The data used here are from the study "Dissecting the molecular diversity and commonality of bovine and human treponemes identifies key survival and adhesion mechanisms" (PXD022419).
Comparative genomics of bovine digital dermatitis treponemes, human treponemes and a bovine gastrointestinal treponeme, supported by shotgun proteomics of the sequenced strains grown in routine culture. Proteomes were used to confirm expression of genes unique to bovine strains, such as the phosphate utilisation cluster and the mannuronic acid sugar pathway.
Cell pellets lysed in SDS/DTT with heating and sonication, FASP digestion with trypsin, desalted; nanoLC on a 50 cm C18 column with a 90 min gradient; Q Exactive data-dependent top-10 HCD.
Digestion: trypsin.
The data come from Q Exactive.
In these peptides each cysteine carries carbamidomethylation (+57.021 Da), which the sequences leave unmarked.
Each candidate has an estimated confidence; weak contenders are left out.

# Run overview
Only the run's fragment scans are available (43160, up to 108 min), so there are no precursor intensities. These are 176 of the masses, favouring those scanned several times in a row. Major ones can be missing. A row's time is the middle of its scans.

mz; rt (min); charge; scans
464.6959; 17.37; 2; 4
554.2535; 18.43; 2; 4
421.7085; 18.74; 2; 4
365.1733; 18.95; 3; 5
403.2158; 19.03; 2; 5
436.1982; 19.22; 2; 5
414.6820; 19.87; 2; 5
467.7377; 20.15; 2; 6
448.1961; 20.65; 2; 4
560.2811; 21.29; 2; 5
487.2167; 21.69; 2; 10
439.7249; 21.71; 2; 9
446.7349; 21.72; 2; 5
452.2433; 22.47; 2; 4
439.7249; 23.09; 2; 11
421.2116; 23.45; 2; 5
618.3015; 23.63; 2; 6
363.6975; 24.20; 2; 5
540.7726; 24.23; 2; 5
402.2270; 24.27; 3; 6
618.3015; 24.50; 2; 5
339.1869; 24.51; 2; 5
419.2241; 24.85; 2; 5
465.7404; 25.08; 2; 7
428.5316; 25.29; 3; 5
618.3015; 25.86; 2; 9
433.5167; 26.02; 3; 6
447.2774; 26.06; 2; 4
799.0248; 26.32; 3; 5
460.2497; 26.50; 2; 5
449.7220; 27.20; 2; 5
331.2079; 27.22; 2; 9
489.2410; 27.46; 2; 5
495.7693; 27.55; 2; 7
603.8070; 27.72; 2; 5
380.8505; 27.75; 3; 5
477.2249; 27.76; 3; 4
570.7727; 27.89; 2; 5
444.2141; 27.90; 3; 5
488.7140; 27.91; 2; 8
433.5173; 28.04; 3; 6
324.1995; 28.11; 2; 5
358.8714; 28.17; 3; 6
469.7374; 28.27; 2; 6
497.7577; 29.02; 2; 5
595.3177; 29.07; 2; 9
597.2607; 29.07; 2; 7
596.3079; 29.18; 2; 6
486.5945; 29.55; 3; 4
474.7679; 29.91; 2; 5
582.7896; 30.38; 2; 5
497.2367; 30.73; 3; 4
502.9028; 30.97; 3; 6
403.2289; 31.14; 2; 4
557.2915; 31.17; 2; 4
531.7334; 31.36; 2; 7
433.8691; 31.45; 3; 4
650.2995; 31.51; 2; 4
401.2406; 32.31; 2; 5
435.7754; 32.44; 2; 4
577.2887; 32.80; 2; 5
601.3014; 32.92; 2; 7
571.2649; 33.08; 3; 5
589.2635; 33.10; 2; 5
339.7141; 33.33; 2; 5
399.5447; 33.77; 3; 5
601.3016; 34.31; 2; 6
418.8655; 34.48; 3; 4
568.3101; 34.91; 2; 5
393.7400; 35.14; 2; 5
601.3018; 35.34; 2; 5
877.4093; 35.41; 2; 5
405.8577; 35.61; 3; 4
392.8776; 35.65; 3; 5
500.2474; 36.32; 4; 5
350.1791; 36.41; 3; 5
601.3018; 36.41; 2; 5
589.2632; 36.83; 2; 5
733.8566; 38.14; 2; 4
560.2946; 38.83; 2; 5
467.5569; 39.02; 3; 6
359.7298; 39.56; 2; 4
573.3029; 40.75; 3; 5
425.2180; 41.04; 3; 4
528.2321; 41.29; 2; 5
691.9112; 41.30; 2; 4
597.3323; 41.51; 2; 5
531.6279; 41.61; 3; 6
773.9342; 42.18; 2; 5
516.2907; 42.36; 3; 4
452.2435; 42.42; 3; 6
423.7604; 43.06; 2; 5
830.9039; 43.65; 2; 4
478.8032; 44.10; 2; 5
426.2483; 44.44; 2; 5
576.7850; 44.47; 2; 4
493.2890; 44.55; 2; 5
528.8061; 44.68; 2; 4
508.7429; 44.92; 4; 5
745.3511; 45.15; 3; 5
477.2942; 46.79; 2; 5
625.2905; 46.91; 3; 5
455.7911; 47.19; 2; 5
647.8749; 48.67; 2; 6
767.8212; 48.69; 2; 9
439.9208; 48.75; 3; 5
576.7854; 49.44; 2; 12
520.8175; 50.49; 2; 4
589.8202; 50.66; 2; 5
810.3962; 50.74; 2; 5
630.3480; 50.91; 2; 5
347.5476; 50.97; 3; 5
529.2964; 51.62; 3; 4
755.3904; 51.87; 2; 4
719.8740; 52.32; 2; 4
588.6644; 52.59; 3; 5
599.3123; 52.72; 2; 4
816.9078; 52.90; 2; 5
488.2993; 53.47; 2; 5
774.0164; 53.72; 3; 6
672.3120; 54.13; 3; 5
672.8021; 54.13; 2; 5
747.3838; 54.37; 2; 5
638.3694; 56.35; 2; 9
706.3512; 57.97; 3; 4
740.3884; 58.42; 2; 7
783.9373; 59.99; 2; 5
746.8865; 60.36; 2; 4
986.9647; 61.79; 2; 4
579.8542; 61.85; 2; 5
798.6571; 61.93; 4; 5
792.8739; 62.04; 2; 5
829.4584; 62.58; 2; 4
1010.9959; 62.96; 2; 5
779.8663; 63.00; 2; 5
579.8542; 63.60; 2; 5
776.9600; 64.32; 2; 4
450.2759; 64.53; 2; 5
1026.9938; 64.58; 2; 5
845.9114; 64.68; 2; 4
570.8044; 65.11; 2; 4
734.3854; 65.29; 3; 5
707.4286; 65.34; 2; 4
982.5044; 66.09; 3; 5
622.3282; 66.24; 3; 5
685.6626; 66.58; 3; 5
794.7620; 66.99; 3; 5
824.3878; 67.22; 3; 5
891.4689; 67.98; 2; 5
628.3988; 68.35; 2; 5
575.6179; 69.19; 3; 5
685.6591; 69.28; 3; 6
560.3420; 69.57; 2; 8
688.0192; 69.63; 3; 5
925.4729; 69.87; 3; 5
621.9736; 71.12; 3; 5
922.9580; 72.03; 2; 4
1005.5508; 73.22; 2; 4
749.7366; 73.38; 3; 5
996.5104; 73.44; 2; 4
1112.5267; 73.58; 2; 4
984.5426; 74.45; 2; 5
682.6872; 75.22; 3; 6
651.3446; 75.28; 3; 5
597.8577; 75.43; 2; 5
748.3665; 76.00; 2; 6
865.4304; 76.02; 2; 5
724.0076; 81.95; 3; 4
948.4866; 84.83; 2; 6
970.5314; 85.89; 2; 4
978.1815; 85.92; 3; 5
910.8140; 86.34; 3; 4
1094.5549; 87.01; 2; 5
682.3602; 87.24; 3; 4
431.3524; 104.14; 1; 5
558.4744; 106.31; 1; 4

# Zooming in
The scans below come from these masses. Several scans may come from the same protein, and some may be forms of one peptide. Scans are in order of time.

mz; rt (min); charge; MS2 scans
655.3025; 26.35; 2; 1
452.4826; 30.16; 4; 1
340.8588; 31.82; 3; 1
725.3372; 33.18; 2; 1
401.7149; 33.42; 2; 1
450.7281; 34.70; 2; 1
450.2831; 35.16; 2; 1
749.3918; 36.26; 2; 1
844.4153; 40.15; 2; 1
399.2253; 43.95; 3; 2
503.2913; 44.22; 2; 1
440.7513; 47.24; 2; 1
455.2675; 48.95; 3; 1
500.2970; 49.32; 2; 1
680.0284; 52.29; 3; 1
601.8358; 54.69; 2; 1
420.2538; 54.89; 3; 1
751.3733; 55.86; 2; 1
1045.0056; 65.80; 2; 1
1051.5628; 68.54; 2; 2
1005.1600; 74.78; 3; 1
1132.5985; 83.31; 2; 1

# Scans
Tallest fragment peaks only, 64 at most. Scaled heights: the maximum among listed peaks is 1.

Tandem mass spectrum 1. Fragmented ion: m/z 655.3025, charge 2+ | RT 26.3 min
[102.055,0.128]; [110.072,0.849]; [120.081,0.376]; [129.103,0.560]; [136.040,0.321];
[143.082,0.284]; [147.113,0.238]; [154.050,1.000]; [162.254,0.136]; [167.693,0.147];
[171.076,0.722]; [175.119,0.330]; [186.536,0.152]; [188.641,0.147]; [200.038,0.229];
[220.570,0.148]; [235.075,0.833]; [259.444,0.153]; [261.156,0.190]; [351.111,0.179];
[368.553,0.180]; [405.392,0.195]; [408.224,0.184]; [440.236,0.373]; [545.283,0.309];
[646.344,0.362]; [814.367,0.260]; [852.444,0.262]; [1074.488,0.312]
Assignment: unassigned

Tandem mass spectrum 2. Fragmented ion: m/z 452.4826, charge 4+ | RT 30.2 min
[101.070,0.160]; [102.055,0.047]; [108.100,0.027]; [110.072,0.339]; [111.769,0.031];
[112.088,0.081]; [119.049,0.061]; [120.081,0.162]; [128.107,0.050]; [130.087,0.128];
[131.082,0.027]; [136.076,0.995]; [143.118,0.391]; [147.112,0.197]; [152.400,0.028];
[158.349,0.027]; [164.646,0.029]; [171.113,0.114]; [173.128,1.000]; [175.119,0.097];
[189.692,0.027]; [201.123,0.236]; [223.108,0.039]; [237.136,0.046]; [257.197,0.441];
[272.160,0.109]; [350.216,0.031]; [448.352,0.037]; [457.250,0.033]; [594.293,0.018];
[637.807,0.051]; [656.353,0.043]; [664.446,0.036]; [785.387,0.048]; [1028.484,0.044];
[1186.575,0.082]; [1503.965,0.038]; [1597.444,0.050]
Assignment: TVAVYSSADKECLHVK
ID confidence: 90%
Explained peaks:
m/z 147.112: y1
m/z 656.353: y5
m/z 785.387: y6
m/z 457.250: y7++
m/z 1186.575: y10
m/z 201.123: b2
m/z 272.160: b3
m/z 130.087: y1-NH3
m/z 173.128: a2
m/z 143.118: int VA-CO
m/z 171.113: int VA
m/z 237.136: int HV
m/z 350.216: int LHV
m/z 102.055: imm. E
m/z 110.072: imm. H
m/z 136.076: imm. Y

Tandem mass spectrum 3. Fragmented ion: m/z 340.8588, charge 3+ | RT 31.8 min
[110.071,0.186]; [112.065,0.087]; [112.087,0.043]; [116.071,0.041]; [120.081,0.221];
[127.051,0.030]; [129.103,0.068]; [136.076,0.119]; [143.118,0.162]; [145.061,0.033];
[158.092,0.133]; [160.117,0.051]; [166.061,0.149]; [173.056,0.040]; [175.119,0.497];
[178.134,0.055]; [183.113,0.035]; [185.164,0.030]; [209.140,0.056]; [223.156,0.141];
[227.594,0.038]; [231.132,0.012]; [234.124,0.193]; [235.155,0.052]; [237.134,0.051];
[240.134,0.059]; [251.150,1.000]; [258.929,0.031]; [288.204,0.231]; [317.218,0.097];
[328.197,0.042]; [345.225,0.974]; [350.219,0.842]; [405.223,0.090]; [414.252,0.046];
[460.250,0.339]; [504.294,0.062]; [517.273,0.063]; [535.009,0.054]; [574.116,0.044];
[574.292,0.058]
Assignment: LHVPGGN[Deamidated]GIR
ID confidence: 99%
Explained peaks:
m/z 175.119: y1
m/z 288.204: y2
m/z 345.225: y3
m/z 460.250: y4
m/z 517.273: y5
m/z 574.292: y6
m/z 251.150: b2
m/z 350.219: b3
m/z 504.294: b5
m/z 158.092: y1-NH3
m/z 328.197: y3-NH3
m/z 223.156: a2
m/z 145.061: int GN[Deamidated]-CO
m/z 173.056: int GN[Deamidated]
m/z 209.140: int HV-CO
m/z 237.134: int HV
m/z 110.071: imm. H
m/z 112.087: imm. R-NH3

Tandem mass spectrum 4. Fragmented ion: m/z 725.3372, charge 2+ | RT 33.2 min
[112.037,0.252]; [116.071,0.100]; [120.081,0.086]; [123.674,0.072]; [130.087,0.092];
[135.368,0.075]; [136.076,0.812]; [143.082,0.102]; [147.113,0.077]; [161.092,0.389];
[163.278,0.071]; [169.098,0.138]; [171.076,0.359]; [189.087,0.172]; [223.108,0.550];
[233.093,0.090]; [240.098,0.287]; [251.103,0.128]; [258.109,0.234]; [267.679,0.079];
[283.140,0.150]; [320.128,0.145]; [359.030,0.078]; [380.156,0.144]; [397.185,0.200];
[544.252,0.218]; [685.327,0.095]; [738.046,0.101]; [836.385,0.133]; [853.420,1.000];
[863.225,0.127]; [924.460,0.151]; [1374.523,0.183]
Assignment: TSSYSAPANNFYK
ID confidence: 90%
Explained peaks:
m/z 147.113: y1
m/z 685.327: y5
m/z 853.420: y7
m/z 924.460: y8
m/z 189.087: b2
m/z 130.087: y1-NH3
m/z 836.385: y7-NH3
m/z 171.076: b2-H2O
m/z 258.109: b3-H2O
m/z 161.092: a2
m/z 169.098: int AP
m/z 223.108: int SY-CO
m/z 233.093: int SY-H2O
m/z 251.103: int SY
m/z 283.140: int PAN
m/z 397.185: int PANN
m/z 544.252: int PANNF
m/z 120.081: imm. F
m/z 136.076: imm. Y

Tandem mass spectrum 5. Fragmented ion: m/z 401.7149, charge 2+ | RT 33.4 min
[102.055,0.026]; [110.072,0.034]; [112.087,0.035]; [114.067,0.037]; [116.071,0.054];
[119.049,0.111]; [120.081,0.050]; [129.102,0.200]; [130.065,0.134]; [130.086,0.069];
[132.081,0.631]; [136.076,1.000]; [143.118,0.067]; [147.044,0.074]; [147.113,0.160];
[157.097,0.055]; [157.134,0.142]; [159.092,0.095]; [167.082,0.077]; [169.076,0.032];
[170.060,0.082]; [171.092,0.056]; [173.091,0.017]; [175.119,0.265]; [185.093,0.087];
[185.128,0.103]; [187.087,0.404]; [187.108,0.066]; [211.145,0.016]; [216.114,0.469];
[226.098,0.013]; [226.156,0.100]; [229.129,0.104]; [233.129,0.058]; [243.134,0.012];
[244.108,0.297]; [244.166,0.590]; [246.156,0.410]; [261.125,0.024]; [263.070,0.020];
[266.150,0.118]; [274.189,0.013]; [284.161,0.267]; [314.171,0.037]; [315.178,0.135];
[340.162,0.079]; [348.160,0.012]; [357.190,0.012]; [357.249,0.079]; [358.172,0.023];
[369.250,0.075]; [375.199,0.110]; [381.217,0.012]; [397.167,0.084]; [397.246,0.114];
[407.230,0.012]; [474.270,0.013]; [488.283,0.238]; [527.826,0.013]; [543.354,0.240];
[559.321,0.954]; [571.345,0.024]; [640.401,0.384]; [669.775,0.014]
Assignment: GWAIEAR
ID confidence: 99%
Explained peaks:
m/z 175.119: y1
m/z 246.156: y2
m/z 375.199: y3
m/z 488.283: y4
m/z 559.321: y5
m/z 244.108: b2
m/z 229.129: y2-NH3
m/z 357.190: y3-H2O
m/z 358.172: y3-NH3
m/z 226.098: b2-H2O
m/z 216.114: a2
m/z 314.171: int AIE
m/z 102.055: imm. E
m/z 112.087: imm. R-NH3
m/z 159.092: imm. W

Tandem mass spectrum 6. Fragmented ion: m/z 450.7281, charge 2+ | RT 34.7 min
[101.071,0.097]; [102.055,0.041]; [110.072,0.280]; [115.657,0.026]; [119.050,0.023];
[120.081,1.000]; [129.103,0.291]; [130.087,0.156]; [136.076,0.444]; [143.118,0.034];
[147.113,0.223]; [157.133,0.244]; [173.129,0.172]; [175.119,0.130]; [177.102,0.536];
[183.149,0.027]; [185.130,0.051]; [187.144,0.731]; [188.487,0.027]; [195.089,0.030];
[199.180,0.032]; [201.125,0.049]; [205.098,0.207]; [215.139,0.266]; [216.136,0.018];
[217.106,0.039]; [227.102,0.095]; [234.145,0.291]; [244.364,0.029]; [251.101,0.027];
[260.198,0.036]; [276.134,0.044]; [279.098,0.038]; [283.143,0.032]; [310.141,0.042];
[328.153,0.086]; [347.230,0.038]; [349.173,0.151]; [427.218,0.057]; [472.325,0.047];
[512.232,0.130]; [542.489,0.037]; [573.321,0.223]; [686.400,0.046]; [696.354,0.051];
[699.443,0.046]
Assignment: GFAIYDSK
ID confidence: 99%
Explained peaks:
m/z 147.113: y1
m/z 234.145: y2
m/z 349.173: y3
m/z 512.232: y4
m/z 696.354: y6
m/z 205.098: b2
m/z 276.134: b3
m/z 129.103: y1-H2O
m/z 130.087: y1-NH3
m/z 216.136: y2-H2O
m/z 177.102: a2
m/z 157.133: int AI-CO
m/z 185.130: int AI
m/z 251.101: int YD-CO
m/z 279.098: int YD
m/z 120.081: imm. F
m/z 136.076: imm. Y

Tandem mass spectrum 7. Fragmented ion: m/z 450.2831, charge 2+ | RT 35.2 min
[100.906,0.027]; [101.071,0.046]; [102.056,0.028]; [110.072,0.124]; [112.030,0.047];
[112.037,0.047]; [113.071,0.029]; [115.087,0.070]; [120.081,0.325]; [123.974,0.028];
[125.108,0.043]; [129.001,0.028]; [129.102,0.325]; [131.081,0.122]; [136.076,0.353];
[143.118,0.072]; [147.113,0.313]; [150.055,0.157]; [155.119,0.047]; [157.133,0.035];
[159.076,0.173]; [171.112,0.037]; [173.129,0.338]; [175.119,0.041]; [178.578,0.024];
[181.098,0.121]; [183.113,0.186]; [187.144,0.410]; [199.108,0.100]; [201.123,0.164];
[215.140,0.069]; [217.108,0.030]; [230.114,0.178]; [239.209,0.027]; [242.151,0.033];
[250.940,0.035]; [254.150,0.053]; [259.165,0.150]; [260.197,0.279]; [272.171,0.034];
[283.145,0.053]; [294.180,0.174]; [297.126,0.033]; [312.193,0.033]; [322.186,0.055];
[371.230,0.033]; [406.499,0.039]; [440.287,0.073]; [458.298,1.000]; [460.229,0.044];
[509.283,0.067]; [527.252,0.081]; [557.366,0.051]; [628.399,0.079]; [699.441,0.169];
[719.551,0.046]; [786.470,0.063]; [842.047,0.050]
Assignment: LSAAVPTLK
ID confidence: 99%
Explained peaks:
m/z 147.113: y1
m/z 260.197: y2
m/z 458.298: y4
m/z 557.366: y5
m/z 628.399: y6
m/z 699.441: y7
m/z 786.470: y8
m/z 201.123: b2
m/z 129.102: y1-H2O
m/z 440.287: y4-H2O
m/z 183.113: b2-H2O
m/z 254.150: b3-H2O
m/z 173.129: a2
m/z 131.081: int SA-CO
m/z 143.118: int AV-CO
m/z 159.076: int SA
m/z 171.112: int AV
m/z 181.098: int PT-H2O
m/z 187.144: int TL-CO
m/z 199.108: int PT
m/z 215.140: int TL
m/z 230.114: int SAA
m/z 242.151: int AAV
m/z 294.180: int PTL-H2O
m/z 312.193: int PTL

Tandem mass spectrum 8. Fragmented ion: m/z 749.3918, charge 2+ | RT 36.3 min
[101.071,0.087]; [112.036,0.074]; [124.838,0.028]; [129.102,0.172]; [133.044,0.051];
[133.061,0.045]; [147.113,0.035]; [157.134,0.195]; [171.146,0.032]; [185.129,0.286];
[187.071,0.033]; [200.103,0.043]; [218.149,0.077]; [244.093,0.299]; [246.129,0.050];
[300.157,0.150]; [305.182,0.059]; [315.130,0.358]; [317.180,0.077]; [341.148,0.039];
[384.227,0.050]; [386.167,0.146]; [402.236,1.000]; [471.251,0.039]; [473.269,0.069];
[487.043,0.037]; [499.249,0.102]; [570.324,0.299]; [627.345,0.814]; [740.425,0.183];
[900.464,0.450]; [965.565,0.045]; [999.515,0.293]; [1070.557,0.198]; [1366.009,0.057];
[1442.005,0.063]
Assignment: LADQAVCIGPAPSAK
ID confidence: 99%
Explained peaks:
m/z 147.113: y1
m/z 218.149: y2
m/z 305.182: y3
m/z 402.236: y4
m/z 473.269: y5
m/z 570.324: y6
m/z 627.345: y7
m/z 740.425: y8
m/z 900.464: y9
m/z 999.515: y10
m/z 1070.557: y11
m/z 185.129: b2
m/z 300.157: b3
m/z 499.249: b5
m/z 129.102: y1-H2O
m/z 384.227: y4-H2O
m/z 157.134: a2
m/z 187.071: int AD
m/z 200.103: int QA
m/z 244.093: int DQ
m/z 315.130: int ADQ
m/z 386.167: int ADQA
m/z 101.071: imm. Q
m/z 133.044: imm. C(cam)

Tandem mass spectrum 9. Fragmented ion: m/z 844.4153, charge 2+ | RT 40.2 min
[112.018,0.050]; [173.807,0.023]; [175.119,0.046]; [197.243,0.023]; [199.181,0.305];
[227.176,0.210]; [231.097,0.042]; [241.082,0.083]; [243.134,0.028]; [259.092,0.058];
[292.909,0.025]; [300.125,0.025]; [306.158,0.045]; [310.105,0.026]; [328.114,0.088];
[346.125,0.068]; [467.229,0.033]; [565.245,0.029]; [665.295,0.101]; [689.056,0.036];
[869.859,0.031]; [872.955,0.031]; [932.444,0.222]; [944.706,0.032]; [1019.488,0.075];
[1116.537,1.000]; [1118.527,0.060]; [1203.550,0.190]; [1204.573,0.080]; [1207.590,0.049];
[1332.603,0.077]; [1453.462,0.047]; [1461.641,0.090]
Assignment: LIEESPSPAVTEEMR
ID confidence: 99%
Explained peaks:
m/z 175.119: y1
m/z 306.158: y2
m/z 665.295: y5
m/z 932.444: y8
m/z 1019.488: y9
m/z 1116.537: y10
m/z 1203.550: y11
m/z 1332.603: y12
m/z 1461.641: y13
m/z 227.176: b2
m/z 199.181: a2
m/z 231.097: int TE
m/z 241.082: int EE-H2O
m/z 243.134: int IE
m/z 259.092: int EE
m/z 328.114: int EES-H2O
m/z 346.125: int EES

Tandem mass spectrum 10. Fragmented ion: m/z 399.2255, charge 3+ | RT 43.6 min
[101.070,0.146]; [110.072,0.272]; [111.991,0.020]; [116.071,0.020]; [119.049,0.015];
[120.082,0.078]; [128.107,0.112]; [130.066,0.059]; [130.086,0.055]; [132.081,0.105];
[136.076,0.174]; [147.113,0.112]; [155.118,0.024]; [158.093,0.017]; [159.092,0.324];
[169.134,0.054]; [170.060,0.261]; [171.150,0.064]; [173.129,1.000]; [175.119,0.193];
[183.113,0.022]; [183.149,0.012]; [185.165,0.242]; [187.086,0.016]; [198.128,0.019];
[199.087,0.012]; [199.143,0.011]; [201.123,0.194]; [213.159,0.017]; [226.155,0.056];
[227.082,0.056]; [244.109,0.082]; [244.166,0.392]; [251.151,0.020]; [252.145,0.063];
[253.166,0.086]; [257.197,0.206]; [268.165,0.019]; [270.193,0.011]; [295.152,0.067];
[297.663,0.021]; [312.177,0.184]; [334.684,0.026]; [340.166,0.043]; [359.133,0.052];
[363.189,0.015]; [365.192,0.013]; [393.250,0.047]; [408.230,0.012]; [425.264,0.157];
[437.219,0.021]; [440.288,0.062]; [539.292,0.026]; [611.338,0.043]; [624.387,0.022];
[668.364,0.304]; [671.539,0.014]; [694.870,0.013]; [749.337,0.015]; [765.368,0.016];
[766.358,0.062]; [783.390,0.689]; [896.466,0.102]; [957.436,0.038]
Assignment: unidentified

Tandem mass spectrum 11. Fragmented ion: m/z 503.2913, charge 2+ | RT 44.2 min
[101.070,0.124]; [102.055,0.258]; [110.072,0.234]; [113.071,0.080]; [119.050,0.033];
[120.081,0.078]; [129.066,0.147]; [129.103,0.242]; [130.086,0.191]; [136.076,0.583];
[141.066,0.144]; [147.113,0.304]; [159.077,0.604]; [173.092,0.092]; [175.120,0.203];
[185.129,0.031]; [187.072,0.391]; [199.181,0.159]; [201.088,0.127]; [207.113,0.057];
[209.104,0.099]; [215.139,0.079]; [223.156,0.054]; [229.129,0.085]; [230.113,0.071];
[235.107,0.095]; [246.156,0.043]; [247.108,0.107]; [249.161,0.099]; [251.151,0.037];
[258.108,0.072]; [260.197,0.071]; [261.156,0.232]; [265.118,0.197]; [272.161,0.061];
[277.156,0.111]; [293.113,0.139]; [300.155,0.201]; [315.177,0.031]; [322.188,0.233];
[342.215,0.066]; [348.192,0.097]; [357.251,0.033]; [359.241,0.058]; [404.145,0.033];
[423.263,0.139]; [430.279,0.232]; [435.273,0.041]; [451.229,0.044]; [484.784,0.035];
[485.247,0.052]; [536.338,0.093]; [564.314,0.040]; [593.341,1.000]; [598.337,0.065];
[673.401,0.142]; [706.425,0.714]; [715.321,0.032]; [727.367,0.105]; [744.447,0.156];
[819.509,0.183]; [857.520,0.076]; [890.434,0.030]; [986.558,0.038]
Assignment: GEIIYALAR
ID confidence: 99%
Explained peaks:
m/z 175.120: y1
m/z 246.156: y2
m/z 359.241: y3
m/z 430.279: y4
m/z 593.341: y5
m/z 706.425: y6
m/z 819.509: y7
m/z 187.072: b2
m/z 300.155: b3
m/z 229.129: y2-NH3
m/z 342.215: y3-NH3
m/z 159.077: a2
m/z 272.161: a3
m/z 185.129: int AL
m/z 207.113: int YA-CO
m/z 235.107: int YA
m/z 249.161: int IY-CO
m/z 277.156: int IY
m/z 348.192: int IYA
m/z 102.055: imm. E
m/z 136.076: imm. Y
Probably mixed in: TGAEYEIAHIYIK (3+), giving y1 147.113, b3 230.113, y2 260.197, y3 423.263, y5 673.401, y6 744.447, y7 857.520

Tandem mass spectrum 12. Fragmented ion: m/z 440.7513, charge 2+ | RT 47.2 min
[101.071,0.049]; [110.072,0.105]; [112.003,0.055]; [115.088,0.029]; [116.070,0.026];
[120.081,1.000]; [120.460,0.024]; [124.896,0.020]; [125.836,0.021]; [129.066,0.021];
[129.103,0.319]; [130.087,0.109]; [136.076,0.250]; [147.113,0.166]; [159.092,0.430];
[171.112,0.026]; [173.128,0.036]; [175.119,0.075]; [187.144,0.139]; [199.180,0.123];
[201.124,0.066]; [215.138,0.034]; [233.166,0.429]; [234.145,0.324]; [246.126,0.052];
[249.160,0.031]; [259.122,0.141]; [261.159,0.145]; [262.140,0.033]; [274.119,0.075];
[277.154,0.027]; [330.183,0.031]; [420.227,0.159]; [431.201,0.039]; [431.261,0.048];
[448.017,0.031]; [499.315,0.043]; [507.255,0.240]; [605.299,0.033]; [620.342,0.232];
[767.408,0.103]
Assignment: IFLSWSK
ID confidence: 99%
Explained peaks:
m/z 147.113: y1
m/z 234.145: y2
m/z 420.227: y3
m/z 507.255: y4
m/z 620.342: y5
m/z 767.408: y6
m/z 261.159: b2
m/z 129.103: y1-H2O
m/z 130.087: y1-NH3
m/z 233.166: a2
m/z 173.128: int LS-CO
m/z 201.124: int LS
m/z 246.126: int SW-CO
m/z 274.119: int SW
m/z 120.081: imm. F
m/z 159.092: imm. W

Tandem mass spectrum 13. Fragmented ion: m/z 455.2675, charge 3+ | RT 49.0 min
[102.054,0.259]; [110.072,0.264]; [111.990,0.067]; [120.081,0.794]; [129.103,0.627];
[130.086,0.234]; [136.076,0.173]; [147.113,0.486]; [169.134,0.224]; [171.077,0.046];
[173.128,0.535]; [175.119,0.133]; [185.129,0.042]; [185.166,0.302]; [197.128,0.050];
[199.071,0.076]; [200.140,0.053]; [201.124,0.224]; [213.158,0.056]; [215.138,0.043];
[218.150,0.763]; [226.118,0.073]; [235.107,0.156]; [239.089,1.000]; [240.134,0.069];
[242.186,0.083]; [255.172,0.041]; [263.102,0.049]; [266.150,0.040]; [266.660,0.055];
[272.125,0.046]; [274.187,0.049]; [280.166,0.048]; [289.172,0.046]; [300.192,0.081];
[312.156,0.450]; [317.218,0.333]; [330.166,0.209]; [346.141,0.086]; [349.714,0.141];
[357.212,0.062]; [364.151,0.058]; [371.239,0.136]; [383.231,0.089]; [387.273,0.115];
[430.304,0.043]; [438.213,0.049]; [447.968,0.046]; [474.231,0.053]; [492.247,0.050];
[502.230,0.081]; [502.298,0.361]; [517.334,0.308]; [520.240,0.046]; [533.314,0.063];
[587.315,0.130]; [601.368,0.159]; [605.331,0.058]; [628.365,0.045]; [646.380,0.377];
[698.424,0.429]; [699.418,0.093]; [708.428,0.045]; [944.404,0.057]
Assignment: LKDFTIESLVAK
ID confidence: 99%
Explained peaks:
m/z 147.113: y1
m/z 218.150: y2
m/z 317.218: y3
m/z 430.304: y4
m/z 517.334: y5
m/z 646.380: y6
m/z 242.186: b2
m/z 357.212: b3
m/z 605.331: b5
m/z 129.103: y1-H2O
m/z 130.086: y1-NH3
m/z 200.140: y2-H2O
m/z 201.124: y2-NH3
m/z 300.192: y3-NH3
m/z 628.365: y6-H2O
m/z 587.315: b5-H2O
m/z 312.156: int IES-H2O
m/z 330.166: int IES
m/z 346.141: int DFT-H2O
m/z 364.151: int DFT
m/z 492.247: int KDFT
m/z 102.054: imm. E
m/z 120.081: imm. F

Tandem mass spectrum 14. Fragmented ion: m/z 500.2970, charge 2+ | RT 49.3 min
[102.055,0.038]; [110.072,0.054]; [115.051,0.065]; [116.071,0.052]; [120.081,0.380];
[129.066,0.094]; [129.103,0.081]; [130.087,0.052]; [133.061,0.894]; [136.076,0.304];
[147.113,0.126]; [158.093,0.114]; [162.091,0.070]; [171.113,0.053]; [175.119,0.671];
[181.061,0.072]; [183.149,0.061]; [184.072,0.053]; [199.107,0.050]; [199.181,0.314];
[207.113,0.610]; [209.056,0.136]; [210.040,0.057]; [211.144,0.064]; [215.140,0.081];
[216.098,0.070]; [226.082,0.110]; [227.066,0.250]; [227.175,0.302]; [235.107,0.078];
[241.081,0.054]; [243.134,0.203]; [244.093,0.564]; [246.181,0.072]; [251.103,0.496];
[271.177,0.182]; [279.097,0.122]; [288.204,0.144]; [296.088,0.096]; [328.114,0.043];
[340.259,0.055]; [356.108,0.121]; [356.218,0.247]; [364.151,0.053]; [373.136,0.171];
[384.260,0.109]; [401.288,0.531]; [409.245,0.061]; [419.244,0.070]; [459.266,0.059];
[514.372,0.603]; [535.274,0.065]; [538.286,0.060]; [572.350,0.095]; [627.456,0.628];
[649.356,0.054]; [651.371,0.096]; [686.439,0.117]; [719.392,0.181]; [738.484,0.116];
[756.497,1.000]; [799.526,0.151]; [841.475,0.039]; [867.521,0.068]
Assignment: NEEILLLR
ID confidence: 99%
Explained peaks:
m/z 175.119: y1
m/z 288.204: y2
m/z 401.288: y3
m/z 514.372: y4
m/z 627.456: y5
m/z 756.497: y6
m/z 244.093: b2
m/z 373.136: b3
m/z 158.093: y1-NH3
m/z 271.177: y2-NH3
m/z 384.260: y3-NH3
m/z 738.484: y6-H2O
m/z 226.082: b2-H2O
m/z 227.066: b2-NH3
m/z 356.108: b3-NH3
m/z 216.098: a2
m/z 199.181: int IL-CO
m/z 215.140: int EI-CO
m/z 227.175: int IL
m/z 243.134: int EI
m/z 340.259: int ILL
m/z 356.218: int EIL
m/z 102.055: imm. E

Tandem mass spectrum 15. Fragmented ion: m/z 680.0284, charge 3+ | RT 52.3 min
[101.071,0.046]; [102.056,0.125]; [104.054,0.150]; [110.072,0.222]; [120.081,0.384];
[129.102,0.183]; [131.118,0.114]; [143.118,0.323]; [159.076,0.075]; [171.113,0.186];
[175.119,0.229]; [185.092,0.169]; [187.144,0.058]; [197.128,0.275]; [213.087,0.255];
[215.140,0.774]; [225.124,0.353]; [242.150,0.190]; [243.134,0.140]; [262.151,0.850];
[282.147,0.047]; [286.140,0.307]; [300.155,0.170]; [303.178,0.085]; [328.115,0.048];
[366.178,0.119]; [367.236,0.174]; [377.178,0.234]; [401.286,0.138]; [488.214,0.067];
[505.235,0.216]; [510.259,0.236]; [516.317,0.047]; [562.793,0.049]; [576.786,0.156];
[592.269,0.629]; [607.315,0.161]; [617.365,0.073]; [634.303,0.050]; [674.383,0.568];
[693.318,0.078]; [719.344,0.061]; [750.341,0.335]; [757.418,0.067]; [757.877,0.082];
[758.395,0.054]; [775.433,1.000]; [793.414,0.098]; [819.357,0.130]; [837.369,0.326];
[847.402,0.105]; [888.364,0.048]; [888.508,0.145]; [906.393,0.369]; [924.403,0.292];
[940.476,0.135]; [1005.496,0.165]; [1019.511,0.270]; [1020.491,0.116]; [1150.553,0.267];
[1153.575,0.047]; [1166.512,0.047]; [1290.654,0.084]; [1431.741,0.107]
Assignment: IQVEHPVSEMITGTDIIR
ID confidence: 99%
Explained peaks:
m/z 175.119: y1
m/z 401.286: y3
m/z 516.317: y4
m/z 617.365: y5
m/z 674.383: y6
m/z 775.433: y7
m/z 888.508: y8
m/z 1431.741: y13
m/z 242.150: b2
m/z 607.315: b5
m/z 1019.511: b9
m/z 510.259: b9++
m/z 1150.553: b10
m/z 757.418: y7-H2O
m/z 758.395: y7-NH3
m/z 225.124: b2-NH3
m/z 366.178: int VEH
m/z 101.071: imm. Q
m/z 102.056: imm. E
m/z 104.054: imm. M
m/z 110.072: imm. H
Probably mixed in: ELGLDPDPSKHTIEFLSSGTSQDSR (4+), giving b2 243.134, y2 262.151, b3 300.155, y3 377.178, y4 505.235, y5 592.269, y6 693.318, y7 750.341, y8 837.369, y9 924.403

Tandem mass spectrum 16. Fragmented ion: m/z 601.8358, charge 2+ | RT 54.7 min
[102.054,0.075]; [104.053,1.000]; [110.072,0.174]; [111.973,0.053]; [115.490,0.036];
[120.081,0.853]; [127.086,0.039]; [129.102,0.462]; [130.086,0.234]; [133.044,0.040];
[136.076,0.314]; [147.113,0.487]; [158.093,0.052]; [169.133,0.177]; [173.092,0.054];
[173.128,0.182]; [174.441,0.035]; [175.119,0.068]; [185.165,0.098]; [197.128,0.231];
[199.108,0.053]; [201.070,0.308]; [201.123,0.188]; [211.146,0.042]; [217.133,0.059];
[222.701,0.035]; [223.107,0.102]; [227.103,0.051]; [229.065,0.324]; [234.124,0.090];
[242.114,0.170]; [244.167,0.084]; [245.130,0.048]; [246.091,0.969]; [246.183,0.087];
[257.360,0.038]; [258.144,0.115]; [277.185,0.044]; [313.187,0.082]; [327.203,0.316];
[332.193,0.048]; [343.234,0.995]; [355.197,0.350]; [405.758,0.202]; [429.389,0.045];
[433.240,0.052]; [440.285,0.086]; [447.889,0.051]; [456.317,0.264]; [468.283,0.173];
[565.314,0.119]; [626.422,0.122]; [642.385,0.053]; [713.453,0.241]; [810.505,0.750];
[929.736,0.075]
Assignment: MNFPSGILPVK
ID confidence: 99%
Explained peaks:
m/z 147.113: y1
m/z 246.183: y2
m/z 343.234: y3
m/z 456.317: y4
m/z 626.422: y6
m/z 713.453: y7
m/z 810.505: y8
m/z 405.758: y8++
m/z 246.091: b2
m/z 129.102: y1-H2O
m/z 130.086: y1-NH3
m/z 229.065: b2-NH3
m/z 169.133: int PV-CO
m/z 197.128: int PV
m/z 211.146: int LP
m/z 217.133: int FP-CO
m/z 242.114: int PSG
m/z 245.130: int FP
m/z 258.144: int SGI
m/z 355.197: int PSGI
m/z 468.283: int PSGIL
m/z 104.053: imm. M
m/z 120.081: imm. F

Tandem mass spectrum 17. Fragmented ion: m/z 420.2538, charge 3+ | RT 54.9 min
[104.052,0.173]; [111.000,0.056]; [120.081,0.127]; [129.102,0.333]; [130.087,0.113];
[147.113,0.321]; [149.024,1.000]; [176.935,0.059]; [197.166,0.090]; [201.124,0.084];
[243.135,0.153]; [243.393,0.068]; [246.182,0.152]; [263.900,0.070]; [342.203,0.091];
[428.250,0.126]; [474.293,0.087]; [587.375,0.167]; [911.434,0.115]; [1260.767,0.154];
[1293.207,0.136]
Assignment: KIADMLIEVVK
ID confidence: 98%
Explained peaks:
m/z 147.113: y1
m/z 246.182: y2
m/z 474.293: y4
m/z 587.375: y5
m/z 428.250: b4
m/z 129.102: y1-H2O
m/z 130.087: y1-NH3
m/z 342.203: int IEV
m/z 104.052: imm. M

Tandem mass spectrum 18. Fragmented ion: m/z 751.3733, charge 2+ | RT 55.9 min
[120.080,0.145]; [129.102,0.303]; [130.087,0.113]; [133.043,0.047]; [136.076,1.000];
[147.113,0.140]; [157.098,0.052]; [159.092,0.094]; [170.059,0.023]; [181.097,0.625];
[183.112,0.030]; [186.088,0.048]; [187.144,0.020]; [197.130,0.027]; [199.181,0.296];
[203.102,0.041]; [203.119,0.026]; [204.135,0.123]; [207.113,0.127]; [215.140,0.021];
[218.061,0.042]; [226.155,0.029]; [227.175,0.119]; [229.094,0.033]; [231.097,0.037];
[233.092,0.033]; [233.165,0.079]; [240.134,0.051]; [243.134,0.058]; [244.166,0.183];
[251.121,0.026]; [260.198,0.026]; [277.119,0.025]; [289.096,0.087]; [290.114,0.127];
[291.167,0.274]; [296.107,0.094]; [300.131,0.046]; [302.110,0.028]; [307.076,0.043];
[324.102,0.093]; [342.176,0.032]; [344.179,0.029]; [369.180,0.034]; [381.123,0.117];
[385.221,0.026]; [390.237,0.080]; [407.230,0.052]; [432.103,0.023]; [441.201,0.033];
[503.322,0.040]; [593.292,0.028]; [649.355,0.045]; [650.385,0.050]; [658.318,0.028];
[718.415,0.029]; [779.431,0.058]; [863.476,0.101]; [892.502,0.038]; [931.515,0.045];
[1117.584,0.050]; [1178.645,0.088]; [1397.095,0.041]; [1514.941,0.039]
Assignment: YCGAGTIEFLVSGK
ID confidence: 99%
Explained peaks:
m/z 147.113: y1
m/z 204.135: y2
m/z 291.167: y3
m/z 390.237: y4
m/z 503.322: y5
m/z 650.385: y6
m/z 779.431: y7
m/z 892.502: y8
m/z 1178.645: y12
m/z 324.102: b2
m/z 381.123: b3
m/z 129.102: y1-H2O
m/z 130.087: y1-NH3
m/z 296.107: a2
m/z 186.088: int GAG
m/z 187.144: int TI-CO
m/z 197.130: int TI-H2O
m/z 215.140: int TI
m/z 218.061: int CG
m/z 243.134: int IE
m/z 277.119: int EF
m/z 289.096: int CGA
m/z 344.179: int TIE
m/z 120.080: imm. F
m/z 133.043: imm. C(cam)
m/z 136.076: imm. Y

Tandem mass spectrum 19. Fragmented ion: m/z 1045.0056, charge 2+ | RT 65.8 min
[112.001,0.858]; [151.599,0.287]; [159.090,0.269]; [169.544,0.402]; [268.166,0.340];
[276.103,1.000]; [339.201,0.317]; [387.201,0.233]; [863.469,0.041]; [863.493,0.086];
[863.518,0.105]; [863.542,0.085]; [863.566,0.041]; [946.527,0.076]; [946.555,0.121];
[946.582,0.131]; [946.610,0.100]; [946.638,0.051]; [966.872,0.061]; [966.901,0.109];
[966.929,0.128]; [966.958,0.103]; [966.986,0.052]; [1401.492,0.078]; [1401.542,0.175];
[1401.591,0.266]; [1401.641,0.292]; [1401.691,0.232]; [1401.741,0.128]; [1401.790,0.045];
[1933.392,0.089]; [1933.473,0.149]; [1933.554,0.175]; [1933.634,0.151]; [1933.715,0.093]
Assignment: no confident match

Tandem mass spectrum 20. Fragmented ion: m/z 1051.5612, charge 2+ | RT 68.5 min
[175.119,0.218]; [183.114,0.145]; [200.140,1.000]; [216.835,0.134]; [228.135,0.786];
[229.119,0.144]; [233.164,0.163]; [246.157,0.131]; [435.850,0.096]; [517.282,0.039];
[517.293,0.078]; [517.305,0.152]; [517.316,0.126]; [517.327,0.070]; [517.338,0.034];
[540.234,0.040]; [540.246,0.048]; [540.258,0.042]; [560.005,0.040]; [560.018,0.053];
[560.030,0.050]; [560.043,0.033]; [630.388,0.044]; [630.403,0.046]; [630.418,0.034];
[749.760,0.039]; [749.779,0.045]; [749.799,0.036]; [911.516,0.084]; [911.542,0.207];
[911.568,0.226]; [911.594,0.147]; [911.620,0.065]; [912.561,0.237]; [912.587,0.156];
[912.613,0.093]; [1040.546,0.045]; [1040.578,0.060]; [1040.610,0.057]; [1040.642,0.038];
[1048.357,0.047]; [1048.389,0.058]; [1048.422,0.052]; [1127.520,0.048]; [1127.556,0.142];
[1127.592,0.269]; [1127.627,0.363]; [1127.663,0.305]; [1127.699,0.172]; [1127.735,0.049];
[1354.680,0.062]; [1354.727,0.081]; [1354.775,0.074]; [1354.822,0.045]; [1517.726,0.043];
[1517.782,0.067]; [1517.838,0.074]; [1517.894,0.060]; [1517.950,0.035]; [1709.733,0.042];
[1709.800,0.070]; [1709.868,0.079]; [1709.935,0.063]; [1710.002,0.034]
Assignment: NILDEYNISEPIAIGITAR
ID confidence: 99%
Explained peaks:
m/z 175.119: y1
m/z 246.157: y2
m/z 517.305: y5
m/z 630.388: y6
m/z 911.568: y9
m/z 1040.610: y10
m/z 1354.775: y13
m/z 1517.838: y14
m/z 228.135: b2
m/z 200.140: a2
m/z 229.119: int LD

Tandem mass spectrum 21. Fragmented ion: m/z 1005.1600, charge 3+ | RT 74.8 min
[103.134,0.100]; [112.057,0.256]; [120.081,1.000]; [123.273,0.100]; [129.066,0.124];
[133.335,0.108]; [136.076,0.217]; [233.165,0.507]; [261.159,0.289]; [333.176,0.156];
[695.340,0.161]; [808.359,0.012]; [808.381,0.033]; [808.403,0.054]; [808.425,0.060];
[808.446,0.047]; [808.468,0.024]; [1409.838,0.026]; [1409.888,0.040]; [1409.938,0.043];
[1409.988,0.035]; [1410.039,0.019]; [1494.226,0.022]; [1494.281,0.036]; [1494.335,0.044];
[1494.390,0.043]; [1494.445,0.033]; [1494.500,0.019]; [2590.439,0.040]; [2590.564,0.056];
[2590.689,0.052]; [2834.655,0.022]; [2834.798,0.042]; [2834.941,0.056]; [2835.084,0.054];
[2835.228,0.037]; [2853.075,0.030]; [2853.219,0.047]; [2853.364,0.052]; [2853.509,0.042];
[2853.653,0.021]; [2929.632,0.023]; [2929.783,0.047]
Assignment: FILNSSQFQSGTFGTGLYEQLFNTGEK
ID confidence: 60%
Explained peaks:
m/z 333.176: y3
m/z 695.340: y6
m/z 808.425: y7
m/z 261.159: b2
m/z 233.165: a2
m/z 120.081: imm. F
m/z 136.076: imm. Y

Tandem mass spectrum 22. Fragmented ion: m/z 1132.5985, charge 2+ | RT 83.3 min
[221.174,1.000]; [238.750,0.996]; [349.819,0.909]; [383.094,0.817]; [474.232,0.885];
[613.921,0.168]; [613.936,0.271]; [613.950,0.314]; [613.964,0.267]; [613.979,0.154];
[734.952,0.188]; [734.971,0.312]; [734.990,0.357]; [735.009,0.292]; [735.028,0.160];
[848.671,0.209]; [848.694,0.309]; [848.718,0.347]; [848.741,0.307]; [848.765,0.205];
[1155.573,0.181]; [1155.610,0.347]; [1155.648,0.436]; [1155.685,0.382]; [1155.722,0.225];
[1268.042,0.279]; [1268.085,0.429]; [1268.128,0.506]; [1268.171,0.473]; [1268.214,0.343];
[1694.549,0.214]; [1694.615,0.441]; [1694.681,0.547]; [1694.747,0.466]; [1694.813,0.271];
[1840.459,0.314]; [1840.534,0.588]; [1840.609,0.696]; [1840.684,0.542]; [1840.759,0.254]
Assignment: no confident match

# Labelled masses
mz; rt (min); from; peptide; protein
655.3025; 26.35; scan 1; unassigned; -
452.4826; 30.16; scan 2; TVAVYSSADKECLHVK; accC
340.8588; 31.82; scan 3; LHVPGGN[Deamidated]GIR; accC
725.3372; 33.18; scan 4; TSSYSAPANNFYK; Diguanylate cyclase (S6A551)
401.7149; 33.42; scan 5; GWAIEAR; accC
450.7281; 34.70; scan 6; GFAIYDSK; Diguanylate cyclase (S6A551)
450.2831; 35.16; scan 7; LSAAVPTLK; Diguanylate cyclase (S6A551)
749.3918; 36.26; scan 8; LADQAVCIGPAPSAK; accC
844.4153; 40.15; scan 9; LIEESPSPAVTEEMR; accC
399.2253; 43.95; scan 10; unassigned; -
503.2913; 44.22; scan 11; GEIIYALAR; Diguanylate cyclase (S6A551)
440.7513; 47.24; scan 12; IFLSWSK; Diguanylate cyclase (S6A551)
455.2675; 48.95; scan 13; LKDFTIESLVAK; Diguanylate cyclase (S6A551)
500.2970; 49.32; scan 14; NEEILLLR; Diguanylate cyclase (GGDEF)-like protein (A0A7W8G8V1)
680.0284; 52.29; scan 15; IQVEHPVSEMITGTDIIR; accC
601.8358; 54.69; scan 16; MNFPSGILPVK; accC
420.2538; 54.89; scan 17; KIADMLIEVVK; Diguanylate cyclase (S6A551)
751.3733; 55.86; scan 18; YCGAGTIEFLVSGK; accC
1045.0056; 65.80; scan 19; unassigned; -
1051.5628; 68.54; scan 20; NILDEYNISEPIAIGITAR; Diguanylate cyclase (S6A551)
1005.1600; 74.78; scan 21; FILNSSQFQSGTFGTGLYEQLFNTGEK (uncertain); accC, if the peptide is right
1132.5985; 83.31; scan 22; unassigned; -

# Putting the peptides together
- Scans 2, 3, 5, 8, 9, 15, 16 and 18: 8 peptides of biotin carboxylase (accC, S5ZW04, Treponema pedis). These scans cover residues 28-58, 238-252, 268-281, 292-309, 320-337 and 349-358 of its 441 residues. Scan 21 may belong here too.
- Scans 4, 6, 7, 11, 12, 13, 17 and 20: 8 peptides of Diguanylate cyclase (TPE_2599, S6A551, Treponema pedis). These scans cover residues 93-100, 103-109, 152-169, 238-250, 371-393 and 431-449 of its 497 residues.